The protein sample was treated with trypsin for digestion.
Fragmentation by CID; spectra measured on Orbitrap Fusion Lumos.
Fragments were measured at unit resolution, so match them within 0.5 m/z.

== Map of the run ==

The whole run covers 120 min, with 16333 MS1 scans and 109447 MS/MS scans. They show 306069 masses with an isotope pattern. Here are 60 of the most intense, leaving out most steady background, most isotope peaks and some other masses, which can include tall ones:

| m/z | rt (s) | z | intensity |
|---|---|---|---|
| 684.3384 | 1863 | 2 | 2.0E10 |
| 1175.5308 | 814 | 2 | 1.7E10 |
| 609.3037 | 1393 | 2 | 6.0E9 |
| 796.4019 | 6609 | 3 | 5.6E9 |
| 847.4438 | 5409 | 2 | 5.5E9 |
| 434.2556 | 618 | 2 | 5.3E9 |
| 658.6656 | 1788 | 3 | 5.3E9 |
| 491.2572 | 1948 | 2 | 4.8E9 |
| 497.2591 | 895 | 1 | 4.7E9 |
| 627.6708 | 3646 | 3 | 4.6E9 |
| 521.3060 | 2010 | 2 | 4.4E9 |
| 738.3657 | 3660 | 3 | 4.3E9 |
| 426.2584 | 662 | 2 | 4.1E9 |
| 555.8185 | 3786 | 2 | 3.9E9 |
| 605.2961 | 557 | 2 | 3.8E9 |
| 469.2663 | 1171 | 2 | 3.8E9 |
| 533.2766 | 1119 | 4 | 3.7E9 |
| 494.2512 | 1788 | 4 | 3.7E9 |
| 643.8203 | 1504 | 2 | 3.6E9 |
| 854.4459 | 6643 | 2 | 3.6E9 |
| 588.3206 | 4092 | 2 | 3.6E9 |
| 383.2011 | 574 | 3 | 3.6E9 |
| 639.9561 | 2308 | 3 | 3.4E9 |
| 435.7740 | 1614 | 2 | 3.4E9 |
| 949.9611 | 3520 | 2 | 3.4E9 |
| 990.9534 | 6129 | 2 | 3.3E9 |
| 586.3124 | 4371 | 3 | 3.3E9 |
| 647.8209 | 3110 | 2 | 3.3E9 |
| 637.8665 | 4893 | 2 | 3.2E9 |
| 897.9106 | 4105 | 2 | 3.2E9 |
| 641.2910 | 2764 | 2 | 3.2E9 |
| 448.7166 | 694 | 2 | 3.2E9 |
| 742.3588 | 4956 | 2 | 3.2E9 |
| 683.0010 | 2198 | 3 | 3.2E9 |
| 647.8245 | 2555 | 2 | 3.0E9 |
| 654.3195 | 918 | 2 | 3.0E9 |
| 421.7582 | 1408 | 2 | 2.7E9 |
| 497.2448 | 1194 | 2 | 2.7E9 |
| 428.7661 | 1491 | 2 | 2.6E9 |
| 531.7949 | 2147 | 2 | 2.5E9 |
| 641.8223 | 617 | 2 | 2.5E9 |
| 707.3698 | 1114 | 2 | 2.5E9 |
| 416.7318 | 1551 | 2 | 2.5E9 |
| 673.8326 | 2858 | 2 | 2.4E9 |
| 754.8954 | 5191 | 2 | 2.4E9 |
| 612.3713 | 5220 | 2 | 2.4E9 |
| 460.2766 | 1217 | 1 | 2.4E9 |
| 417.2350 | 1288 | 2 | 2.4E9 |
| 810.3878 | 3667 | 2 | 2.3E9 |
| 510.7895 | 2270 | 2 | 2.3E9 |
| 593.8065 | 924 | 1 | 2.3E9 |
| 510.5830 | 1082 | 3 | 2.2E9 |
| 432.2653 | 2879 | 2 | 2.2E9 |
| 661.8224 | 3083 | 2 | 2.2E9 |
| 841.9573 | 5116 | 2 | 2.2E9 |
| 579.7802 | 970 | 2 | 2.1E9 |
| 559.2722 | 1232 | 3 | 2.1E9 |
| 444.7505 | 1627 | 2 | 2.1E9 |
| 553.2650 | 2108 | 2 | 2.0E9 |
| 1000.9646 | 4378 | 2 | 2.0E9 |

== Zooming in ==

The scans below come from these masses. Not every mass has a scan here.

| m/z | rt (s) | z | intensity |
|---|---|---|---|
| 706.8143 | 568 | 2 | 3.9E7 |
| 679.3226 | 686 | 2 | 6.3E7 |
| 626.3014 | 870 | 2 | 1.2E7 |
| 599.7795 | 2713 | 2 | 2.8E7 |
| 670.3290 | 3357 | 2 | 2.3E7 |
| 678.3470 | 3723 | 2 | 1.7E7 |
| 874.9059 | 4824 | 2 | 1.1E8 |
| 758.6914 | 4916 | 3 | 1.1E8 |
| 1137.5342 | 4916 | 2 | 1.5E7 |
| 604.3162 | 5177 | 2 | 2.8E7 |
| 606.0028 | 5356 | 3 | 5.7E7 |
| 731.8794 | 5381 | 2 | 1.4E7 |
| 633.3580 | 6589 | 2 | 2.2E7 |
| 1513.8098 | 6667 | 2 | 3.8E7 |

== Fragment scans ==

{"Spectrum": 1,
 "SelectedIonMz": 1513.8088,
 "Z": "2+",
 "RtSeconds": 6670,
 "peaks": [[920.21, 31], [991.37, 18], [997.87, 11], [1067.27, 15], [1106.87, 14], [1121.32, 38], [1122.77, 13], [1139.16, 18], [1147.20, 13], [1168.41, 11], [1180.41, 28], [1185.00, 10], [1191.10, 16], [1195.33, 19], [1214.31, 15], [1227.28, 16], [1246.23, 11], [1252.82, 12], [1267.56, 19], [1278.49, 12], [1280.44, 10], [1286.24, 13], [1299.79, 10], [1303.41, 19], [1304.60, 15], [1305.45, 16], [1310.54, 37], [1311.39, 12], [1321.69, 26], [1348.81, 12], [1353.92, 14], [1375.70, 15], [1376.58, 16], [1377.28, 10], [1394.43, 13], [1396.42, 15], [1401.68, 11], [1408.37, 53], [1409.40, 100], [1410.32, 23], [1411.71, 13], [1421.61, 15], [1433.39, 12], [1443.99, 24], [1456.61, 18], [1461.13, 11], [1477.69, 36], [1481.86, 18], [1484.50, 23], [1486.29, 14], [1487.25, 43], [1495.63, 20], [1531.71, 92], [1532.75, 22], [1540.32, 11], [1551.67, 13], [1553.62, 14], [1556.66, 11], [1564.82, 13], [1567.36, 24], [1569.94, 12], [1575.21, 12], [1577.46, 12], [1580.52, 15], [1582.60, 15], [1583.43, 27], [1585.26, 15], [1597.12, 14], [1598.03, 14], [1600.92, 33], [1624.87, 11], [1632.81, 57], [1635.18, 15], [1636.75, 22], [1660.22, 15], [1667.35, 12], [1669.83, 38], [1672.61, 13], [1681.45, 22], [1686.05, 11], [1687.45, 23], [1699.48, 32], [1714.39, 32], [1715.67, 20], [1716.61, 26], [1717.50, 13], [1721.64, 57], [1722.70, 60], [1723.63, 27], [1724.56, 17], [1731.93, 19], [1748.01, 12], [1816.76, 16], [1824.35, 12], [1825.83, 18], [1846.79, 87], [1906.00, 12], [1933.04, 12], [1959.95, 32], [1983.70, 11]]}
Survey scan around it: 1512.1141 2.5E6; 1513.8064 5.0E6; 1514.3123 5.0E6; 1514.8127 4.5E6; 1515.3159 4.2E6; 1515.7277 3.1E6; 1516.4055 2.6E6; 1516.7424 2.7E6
Putative peptide: LAGDAGAGDILLLDVTPLSLSIETMGGVATR (0.45)
Interpreted peaks: 1531.71 = y15 | 1846.79 = y18 | 1632.81 = y16 | 1121.32 = y11 | 1477.69 = b16-H2O | 1959.95 = y19 | 1180.41 = b13 | 1321.69 = y13 | 1532.75 = y15 isotope | 1495.63 = b16 | 1731.93 = y17 | 1267.56 = a14 | 1376.58 = b15-H2O | 1906.00 = b20

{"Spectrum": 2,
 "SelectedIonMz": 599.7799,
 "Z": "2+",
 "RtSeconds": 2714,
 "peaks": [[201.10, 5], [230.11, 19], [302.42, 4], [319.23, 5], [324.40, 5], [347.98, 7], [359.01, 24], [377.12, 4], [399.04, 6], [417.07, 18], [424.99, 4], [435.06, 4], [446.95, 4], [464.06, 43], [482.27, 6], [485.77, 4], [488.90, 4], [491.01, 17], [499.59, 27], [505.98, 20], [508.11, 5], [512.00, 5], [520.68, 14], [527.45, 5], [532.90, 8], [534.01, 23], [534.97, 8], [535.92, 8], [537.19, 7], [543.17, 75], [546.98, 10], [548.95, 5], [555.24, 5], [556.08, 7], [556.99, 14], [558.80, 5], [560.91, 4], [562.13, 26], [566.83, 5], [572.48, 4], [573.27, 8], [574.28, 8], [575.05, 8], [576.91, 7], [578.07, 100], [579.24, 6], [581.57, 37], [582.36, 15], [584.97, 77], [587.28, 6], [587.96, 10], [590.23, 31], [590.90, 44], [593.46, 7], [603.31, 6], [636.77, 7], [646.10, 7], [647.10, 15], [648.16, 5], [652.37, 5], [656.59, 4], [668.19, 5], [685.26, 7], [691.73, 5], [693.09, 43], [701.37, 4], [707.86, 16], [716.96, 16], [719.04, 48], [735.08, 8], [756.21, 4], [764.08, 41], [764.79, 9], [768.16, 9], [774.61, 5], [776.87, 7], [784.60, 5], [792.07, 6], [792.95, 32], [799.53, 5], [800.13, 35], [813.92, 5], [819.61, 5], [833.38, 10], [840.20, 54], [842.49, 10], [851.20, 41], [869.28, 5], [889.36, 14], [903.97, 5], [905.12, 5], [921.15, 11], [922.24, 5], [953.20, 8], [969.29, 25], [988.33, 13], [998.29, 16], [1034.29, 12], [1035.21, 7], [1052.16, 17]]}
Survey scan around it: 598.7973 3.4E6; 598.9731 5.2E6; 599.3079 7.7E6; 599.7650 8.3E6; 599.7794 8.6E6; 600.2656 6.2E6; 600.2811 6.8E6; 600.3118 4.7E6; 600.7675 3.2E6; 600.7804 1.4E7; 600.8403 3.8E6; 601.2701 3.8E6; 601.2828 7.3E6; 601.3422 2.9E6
Putative peptide: EAFSWNPGYK (0.98)
Interpreted peaks: 578.07 = y5 | 590.90 = parent-H2O++ | 464.06 = y4 | 764.08 = y6 | 851.20 = y7 | 499.59 = y8++ | 417.07 = b4-H2O or y7-H2O++ | 998.29 = y8 | 1034.29 = b9-H2O | 735.08 = b6 | 347.98 = b3 | 579.24 = y5 isotope | 435.06 = b4

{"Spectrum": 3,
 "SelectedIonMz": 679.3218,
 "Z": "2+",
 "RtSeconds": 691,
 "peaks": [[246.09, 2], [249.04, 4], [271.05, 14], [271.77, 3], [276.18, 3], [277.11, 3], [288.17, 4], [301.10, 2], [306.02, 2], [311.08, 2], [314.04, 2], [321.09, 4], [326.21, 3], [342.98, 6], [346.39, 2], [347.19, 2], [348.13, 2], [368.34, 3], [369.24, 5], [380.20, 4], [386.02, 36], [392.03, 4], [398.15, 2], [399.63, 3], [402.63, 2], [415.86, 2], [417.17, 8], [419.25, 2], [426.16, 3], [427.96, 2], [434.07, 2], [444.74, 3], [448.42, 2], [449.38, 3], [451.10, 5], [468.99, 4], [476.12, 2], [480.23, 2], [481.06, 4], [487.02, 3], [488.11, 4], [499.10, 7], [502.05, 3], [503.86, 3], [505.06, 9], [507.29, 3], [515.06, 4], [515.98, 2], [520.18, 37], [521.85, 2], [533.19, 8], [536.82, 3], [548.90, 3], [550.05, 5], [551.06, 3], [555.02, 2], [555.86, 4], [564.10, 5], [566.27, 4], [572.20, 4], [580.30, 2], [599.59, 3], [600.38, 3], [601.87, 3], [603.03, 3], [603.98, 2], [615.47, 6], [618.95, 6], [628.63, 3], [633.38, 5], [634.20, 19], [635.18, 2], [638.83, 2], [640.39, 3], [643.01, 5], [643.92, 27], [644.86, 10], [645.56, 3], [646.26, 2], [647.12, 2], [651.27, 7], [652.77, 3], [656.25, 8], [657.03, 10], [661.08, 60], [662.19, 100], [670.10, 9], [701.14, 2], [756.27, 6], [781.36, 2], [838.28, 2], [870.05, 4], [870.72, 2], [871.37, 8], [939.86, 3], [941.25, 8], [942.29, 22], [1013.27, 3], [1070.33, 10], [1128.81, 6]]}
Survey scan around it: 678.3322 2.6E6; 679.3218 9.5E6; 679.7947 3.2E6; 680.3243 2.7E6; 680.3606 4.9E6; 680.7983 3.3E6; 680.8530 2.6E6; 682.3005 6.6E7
Putative peptide: not identified

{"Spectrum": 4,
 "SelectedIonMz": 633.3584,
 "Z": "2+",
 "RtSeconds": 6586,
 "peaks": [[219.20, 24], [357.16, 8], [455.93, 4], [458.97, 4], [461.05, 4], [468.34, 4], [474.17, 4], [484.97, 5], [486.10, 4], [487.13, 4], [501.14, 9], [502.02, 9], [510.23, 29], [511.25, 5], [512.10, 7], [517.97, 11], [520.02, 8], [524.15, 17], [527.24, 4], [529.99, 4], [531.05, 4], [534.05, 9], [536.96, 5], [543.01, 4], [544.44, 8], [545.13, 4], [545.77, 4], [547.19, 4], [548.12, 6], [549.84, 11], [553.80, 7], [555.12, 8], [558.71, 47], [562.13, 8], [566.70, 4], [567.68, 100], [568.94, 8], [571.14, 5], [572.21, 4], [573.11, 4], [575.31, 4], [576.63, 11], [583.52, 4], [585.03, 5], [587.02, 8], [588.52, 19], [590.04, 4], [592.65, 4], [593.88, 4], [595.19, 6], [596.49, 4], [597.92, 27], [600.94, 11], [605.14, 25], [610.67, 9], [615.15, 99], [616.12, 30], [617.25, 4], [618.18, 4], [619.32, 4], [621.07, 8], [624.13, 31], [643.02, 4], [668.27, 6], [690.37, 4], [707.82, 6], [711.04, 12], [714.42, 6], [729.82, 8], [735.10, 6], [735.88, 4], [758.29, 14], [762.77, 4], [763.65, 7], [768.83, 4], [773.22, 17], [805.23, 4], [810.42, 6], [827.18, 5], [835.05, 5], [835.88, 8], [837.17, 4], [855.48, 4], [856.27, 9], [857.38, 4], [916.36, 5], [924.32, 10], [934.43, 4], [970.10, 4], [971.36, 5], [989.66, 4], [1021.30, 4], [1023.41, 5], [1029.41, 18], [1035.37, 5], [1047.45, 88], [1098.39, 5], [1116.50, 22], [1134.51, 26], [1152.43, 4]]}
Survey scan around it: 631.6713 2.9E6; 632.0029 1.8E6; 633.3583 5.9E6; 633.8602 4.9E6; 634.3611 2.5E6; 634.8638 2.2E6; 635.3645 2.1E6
Putative peptide: ELVNVLHELSI (0.99)
Interpreted peaks: 567.68 = b10++ | 1047.45 = b9 | 624.13 = parent-H2O++ | 1134.51 = b10 | 219.20 = y2 | 1116.50 = b10-H2O | 1029.41 = b9-H2O | 524.15 = b9++ | 711.04 = y6 | 924.32 = y8 | 555.12 = b5 | 668.27 = b6 | 810.42 = y7 | 1023.41 = y9 | 916.36 = b8-H2O | 461.05 = y4 | 805.23 = b7 | 934.43 = b8

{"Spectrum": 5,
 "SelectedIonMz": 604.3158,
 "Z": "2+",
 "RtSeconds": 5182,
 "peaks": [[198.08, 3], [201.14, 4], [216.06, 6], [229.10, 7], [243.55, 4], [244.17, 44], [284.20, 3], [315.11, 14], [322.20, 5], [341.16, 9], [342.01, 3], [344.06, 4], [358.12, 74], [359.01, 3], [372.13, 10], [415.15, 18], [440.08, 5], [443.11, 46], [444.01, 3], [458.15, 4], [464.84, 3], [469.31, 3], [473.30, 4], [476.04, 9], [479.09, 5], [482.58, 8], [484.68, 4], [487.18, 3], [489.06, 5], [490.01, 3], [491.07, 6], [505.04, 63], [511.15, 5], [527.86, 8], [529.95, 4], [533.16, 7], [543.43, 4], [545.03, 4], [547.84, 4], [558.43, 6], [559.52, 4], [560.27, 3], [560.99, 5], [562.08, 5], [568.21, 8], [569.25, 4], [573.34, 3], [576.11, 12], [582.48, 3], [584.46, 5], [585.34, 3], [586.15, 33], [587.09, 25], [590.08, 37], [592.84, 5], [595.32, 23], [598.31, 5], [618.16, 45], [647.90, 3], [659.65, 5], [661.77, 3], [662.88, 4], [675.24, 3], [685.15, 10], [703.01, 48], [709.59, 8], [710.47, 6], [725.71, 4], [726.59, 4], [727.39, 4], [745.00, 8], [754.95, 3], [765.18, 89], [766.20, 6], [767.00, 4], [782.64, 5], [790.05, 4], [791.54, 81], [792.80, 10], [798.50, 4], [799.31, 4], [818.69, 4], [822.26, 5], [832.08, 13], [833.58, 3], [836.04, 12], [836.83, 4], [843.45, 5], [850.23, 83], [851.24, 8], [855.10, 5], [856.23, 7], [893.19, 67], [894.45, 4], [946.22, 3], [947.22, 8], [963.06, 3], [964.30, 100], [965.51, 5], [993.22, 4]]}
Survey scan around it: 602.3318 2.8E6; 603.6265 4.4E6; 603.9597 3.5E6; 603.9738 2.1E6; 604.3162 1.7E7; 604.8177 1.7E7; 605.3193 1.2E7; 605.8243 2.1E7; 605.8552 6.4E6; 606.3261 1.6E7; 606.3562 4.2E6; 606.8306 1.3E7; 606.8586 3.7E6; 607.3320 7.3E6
Putative peptide: GWAGAFLFNPK (0.99)
Interpreted peaks: 964.30 = y9 | 765.18 = y6 | 850.23 = b8 | 358.12 = y3 | 893.19 = y8 | 505.04 = y4 | 703.01 = b7 | 443.11 = b5 | 618.16 = y5 | 244.17 = y2 or b2 | 590.08 = b6 | 595.32 = parent-H2O++ | 315.11 = b3 | 832.08 = b8-H2O | 576.11 = y10++ | 836.04 = y7 | 685.15 = b7-H2O | 372.13 = b4 | 947.22 = b9-NH3 or y9-NH3 | 482.58 = y9++ | 851.24 = b8 isotope | 766.20 = y6 isotope | 344.06 = a4 | 444.01 = b5 isotope | 359.01 = y3 isotope

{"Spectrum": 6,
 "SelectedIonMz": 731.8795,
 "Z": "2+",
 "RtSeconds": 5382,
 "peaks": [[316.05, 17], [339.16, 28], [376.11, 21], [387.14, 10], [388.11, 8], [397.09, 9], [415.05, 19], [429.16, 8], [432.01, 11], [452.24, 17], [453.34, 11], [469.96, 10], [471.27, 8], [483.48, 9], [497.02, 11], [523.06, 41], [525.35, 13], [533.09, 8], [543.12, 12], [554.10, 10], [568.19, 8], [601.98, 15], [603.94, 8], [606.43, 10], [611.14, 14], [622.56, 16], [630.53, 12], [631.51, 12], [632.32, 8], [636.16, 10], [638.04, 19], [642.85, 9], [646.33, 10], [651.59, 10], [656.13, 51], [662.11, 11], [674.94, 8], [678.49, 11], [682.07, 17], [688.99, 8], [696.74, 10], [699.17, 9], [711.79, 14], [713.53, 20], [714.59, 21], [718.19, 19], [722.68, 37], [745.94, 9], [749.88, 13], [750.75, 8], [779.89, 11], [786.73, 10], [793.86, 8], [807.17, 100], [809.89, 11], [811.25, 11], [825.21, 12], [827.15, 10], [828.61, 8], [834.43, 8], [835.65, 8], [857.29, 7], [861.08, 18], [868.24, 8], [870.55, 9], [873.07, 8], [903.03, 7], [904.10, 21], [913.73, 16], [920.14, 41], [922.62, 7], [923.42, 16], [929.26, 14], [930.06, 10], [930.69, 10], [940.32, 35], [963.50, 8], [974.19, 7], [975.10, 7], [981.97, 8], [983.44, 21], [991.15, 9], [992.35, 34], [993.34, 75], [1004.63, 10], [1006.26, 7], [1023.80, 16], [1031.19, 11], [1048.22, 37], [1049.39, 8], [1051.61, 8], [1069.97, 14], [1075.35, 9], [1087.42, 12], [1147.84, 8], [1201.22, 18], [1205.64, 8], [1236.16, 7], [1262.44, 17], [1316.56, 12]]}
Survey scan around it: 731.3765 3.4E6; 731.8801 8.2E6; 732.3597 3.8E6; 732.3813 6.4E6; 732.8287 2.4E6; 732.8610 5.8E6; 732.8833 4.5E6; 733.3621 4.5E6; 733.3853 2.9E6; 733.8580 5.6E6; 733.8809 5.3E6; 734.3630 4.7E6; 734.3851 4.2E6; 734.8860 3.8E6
Putative peptide: SIDVQLGNIFNDK (0.99)
Interpreted peaks: 807.17 = y7 | 656.13 = b6 | 920.14 = y8 | 523.06 = y4 | 722.68 = parent-H2O++ | 1048.22 = y9 | 940.32 = b9 | 376.11 = y3 | 415.05 = b4 | 1262.44 = y11 | 316.05 = b3 | 1087.42 = b10 | 1316.56 = b12 | 543.12 = b5 | 636.16 = y5 | 387.14 = a4 | 827.15 = b8 | 397.09 = b4-H2O | 1049.39 = y9 isotope

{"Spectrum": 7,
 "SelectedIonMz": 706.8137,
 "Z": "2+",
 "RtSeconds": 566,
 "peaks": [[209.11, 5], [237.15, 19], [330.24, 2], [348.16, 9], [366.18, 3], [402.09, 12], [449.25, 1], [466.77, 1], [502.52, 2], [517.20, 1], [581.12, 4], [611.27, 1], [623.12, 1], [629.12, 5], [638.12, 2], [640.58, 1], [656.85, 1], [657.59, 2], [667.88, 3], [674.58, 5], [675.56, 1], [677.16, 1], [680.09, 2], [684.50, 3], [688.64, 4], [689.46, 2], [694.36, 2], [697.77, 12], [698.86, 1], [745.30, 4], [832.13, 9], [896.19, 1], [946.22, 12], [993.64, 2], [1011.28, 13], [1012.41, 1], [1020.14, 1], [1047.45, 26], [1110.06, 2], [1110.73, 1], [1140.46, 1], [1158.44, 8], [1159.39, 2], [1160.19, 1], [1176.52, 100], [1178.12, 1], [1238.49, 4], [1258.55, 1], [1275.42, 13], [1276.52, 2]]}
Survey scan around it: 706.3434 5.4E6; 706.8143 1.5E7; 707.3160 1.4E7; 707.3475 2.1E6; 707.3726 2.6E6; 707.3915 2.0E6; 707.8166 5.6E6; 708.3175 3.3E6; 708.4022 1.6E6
Putative peptide: HVETNSC(nem)DVQR (0.99)
Interpreted peaks: 1176.52 = y9 | 1047.45 = y8 | 237.15 = b2 | 1275.42 = y10 | 1011.28 = b8 | 697.77 = parent-H2O++ | 946.22 = y7 | 402.09 = y3 | 832.13 = y6 | 348.16 = b3-H2O | 1158.44 = y9-H2O | 209.11 = a2 | 629.12 = y10-H2O++ | 745.30 = y5 | 1238.49 = b10 | 581.12 = b5 | 366.18 = b3 | 638.12 = y10++ | 1276.52 = y10 isotope | 1012.41 = b8 isotope

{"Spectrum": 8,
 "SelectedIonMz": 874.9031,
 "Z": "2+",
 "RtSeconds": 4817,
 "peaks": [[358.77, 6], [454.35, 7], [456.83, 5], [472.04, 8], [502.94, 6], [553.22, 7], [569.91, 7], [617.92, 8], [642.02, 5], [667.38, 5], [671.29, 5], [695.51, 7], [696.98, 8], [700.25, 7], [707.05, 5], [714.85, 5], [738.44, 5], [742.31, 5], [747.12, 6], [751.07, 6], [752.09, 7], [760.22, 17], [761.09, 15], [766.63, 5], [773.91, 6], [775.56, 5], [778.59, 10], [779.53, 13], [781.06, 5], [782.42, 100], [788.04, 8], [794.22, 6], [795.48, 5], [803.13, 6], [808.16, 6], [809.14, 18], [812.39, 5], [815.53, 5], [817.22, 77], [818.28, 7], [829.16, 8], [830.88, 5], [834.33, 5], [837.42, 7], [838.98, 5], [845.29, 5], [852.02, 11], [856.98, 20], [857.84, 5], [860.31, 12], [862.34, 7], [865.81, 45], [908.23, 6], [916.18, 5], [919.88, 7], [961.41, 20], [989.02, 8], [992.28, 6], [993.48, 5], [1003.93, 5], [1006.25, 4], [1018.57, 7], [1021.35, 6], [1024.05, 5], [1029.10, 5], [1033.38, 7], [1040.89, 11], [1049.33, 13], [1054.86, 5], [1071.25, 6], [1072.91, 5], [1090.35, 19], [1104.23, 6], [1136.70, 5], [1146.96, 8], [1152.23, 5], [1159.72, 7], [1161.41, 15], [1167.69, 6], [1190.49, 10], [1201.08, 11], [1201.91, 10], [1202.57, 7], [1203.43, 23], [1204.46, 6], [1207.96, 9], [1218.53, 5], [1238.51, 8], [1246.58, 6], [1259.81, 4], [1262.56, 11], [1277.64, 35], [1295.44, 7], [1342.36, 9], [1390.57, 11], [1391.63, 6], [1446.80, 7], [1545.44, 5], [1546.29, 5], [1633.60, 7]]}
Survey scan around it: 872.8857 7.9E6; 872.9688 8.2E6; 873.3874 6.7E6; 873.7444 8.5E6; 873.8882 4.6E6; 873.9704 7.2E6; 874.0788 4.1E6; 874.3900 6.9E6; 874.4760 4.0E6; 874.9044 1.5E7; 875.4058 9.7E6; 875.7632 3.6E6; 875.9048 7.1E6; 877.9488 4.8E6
Putative peptide: MPEETAETLEDGWLK (0.99)
Interpreted peaks: 865.81 = parent-H2O++ | 961.41 = y8 | 1090.35 = y9 | 809.14 = y14++ | 760.22 = a7 | 1161.41 = y10 | 860.31 = y7 | 1262.56 = y11 | 617.92 = y5 | 747.12 = y6 | 1246.58 = b11

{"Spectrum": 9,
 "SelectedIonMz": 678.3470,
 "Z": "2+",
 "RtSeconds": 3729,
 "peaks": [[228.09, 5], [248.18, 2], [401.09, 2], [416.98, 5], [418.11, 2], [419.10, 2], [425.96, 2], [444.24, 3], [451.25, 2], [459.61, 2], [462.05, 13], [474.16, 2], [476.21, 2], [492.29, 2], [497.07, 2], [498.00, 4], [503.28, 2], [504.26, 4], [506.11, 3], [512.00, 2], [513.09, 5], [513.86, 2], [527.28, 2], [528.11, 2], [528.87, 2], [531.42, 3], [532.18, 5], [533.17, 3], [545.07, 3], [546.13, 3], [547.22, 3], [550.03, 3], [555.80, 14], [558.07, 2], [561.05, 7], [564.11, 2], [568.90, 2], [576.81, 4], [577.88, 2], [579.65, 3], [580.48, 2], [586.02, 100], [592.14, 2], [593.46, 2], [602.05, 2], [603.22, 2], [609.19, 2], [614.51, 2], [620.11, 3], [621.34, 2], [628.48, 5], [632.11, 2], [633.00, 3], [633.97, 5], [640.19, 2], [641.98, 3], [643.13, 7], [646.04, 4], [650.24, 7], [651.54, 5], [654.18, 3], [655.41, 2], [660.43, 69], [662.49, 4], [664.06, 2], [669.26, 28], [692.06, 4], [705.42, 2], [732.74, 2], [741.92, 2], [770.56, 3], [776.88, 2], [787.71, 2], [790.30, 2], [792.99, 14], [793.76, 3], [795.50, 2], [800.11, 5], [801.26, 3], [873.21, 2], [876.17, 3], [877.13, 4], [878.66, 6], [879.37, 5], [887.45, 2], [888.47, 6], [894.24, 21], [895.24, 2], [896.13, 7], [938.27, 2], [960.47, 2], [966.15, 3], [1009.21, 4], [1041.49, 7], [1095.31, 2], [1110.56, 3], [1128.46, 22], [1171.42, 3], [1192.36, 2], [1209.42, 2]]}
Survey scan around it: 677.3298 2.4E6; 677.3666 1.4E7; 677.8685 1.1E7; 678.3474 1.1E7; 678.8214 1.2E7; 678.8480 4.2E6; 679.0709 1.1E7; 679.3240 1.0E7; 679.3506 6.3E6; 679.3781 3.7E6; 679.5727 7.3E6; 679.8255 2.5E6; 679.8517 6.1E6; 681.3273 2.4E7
Putative peptide: LNSFTTMVDVTK (0.99)
Interpreted peaks: 669.26 = parent-H2O++ | 1128.46 = y10 | 894.24 = y8 or b8 | 792.99 = y7 | 555.80 = y10-H2O++ | 462.05 = y4 or b4 | 561.05 = y5 | 1041.49 = y9 | 228.09 = b2 | 1009.21 = b9 | 646.04 = b6-H2O | 545.07 = b5-H2O | 1209.42 = b11 | 664.06 = b6 | 248.18 = y2

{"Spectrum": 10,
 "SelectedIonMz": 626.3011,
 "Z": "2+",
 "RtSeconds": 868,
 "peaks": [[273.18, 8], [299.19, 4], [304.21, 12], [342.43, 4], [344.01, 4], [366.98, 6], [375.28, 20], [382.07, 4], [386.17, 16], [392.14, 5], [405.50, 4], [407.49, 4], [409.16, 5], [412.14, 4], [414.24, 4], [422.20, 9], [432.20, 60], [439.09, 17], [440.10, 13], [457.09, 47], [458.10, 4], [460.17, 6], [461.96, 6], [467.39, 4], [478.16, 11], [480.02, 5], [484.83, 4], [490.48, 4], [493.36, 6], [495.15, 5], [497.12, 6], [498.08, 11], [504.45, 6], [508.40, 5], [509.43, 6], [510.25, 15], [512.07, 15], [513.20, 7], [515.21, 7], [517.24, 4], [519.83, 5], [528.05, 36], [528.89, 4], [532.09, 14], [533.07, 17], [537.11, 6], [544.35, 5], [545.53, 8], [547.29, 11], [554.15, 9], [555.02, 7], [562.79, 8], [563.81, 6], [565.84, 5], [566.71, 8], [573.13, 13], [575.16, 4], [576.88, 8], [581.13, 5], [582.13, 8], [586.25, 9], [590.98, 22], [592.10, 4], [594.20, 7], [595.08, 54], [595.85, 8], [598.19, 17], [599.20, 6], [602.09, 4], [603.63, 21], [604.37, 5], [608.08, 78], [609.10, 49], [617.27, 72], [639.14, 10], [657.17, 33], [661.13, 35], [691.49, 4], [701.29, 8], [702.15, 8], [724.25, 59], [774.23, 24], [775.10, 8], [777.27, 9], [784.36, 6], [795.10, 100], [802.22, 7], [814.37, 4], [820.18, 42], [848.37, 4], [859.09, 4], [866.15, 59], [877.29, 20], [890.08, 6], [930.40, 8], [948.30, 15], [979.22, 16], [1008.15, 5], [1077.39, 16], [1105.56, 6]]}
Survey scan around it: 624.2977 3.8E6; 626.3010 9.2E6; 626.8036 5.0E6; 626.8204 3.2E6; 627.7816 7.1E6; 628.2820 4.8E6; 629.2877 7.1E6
Putative peptide: GSQLAAEYGAER (0.99)
Interpreted peaks: 795.10 = y7 | 617.27 = parent-H2O++ | 432.20 = y4 | 866.15 = y8 | 724.25 = y6 | 595.08 = y5 | 457.09 = b5 | 820.18 = b8 | 528.05 = b6 | 657.17 = b7 | 877.29 = b9 | 375.28 = y3 | 439.09 = b5-H2O | 979.22 = y9 | 386.17 = b4 | 1077.39 = b11 | 510.25 = b6-H2O | 948.30 = b10 | 304.21 = y2 | 639.14 = b7-H2O | 554.15 = y10++ | 777.27 = y7-H2O | 930.40 = b10-H2O | 273.18 = b3 | 802.22 = b8-H2O | 458.10 = b5 isotope | 528.89 = b6 isotope

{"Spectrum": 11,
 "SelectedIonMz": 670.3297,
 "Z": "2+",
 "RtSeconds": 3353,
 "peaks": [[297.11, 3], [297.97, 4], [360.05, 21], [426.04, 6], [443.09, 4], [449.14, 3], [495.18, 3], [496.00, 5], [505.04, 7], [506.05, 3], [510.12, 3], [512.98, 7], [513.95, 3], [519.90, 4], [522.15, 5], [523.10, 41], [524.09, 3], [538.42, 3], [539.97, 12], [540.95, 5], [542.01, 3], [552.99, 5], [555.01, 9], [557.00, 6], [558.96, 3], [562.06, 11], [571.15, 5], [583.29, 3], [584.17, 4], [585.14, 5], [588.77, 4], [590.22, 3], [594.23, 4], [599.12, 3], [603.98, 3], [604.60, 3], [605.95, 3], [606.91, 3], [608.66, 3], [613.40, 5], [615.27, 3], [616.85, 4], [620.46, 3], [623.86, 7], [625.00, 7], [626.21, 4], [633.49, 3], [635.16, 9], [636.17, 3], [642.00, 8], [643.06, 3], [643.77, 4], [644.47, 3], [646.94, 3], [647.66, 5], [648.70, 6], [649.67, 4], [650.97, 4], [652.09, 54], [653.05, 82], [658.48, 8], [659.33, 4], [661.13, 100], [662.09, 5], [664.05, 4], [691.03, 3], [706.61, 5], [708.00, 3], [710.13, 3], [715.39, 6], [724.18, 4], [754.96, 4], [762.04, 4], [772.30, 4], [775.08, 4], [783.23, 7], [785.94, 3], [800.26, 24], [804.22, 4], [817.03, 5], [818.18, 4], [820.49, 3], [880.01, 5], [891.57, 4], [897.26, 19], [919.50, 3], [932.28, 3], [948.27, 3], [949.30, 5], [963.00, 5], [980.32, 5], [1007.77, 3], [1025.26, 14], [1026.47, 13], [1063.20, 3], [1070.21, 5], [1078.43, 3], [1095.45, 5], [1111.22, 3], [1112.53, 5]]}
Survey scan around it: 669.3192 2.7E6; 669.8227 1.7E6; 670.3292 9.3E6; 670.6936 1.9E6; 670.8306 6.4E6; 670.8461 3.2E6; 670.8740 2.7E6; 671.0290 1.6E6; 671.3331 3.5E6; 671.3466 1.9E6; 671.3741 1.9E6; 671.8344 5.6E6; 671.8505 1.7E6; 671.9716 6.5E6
Putative peptide: QWQNLFYGQR (0.60)
Interpreted peaks: 661.13 = parent-H2O++ | 653.05 = b5-NH3 or y5-NH3 | 652.09 = b5-H2O | 523.10 = y4 | 800.26 = b6-NH3 | 360.05 = y3 | 897.26 = y7 | 1025.26 = y8 | 539.97 = b4-NH3 | 783.23 = y6 | 557.00 = b4 | 426.04 = b3-NH3 | 980.32 = b7 | 540.95 = b4-NH3 isotope | 443.09 = b3 | 297.97 = b2-NH3 | 524.09 = y4 isotope

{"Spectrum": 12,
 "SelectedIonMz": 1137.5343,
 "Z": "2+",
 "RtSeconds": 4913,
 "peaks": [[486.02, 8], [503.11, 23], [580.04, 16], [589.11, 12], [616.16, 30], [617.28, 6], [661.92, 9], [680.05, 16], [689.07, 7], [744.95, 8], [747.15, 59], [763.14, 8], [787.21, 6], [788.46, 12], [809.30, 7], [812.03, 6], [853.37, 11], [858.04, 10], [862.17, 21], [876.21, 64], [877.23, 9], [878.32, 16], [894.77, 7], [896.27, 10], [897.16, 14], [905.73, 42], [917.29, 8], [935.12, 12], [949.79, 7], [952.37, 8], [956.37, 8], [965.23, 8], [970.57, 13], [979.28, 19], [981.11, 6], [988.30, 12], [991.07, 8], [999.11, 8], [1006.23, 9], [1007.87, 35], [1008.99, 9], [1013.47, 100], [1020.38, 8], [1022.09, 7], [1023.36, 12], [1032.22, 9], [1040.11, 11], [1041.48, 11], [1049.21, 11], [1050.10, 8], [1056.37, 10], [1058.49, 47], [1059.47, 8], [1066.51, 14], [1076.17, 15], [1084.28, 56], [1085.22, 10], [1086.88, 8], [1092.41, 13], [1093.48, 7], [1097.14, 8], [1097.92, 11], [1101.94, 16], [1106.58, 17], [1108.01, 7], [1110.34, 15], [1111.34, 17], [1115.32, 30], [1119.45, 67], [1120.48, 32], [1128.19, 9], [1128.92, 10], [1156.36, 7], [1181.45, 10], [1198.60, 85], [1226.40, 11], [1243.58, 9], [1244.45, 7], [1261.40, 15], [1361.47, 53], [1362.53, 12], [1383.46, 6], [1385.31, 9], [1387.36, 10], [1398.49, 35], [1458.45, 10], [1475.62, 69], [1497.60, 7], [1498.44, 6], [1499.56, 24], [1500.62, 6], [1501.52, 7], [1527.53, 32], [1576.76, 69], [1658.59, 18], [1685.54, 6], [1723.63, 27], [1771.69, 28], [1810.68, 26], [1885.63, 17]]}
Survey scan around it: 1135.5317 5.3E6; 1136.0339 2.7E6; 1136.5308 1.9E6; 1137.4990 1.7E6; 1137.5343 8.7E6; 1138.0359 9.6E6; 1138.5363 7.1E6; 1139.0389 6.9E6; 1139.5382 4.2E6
Putative peptide: TGTGFSFTNYNAHEMLNTIR (0.99)
Interpreted peaks: 1013.47 = y8 | 1198.60 = y10 | 1576.76 = y13 | 1475.62 = y12 | 876.21 = y7 | 747.15 = y6 | 1084.28 = y9 | 1361.47 = y11 | 1058.49 = y18++ | 905.73 = y15++ | 1398.49 = b13 | 1007.87 = y17++ | 1527.53 = b14 | 616.16 = y5 | 1771.69 = b16 | 1723.63 = y14 | 1810.68 = y15 | 503.11 = y4 | 979.28 = y16++ | 1658.59 = b15 | 1885.63 = b17 | 680.05 = b7-H2O | 1076.17 = b10 | 1261.40 = b12 | 1362.53 = y11 isotope | 896.27 = b9-NH3 | 1458.45 = y12-NH3 | 1085.22 = y9 isotope | 1181.45 = y10-NH3 | 1128.19 = parent-H2O++ | 877.23 = y7 isotope | 1086.88 = y19++ | 617.28 = y5 isotope

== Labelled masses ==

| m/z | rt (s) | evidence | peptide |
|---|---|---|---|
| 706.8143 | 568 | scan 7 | HVETNSC(nem)DVQR |
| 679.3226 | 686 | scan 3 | unassigned |
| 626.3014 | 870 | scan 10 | GSQLAAEYGAER |
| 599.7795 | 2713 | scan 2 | EAFSWNPGYK |
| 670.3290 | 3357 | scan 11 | QWQNLFYGQR (uncertain) |
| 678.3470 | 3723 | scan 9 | LNSFTTMVDVTK |
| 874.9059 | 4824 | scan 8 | MPEETAETLEDGWLK |
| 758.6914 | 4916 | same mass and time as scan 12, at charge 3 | TGTGFSFTNYNAHEMLNTIR |
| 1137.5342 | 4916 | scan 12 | TGTGFSFTNYNAHEMLNTIR |
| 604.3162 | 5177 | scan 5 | GWAGAFLFNPK |
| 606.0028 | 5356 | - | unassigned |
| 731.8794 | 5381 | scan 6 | SIDVQLGNIFNDK |
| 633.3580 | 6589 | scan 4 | ELVNVLHELSI |
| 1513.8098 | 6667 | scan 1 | LAGDAGAGDILLLDVTPLSLSIETMGGVATR (only a guess) |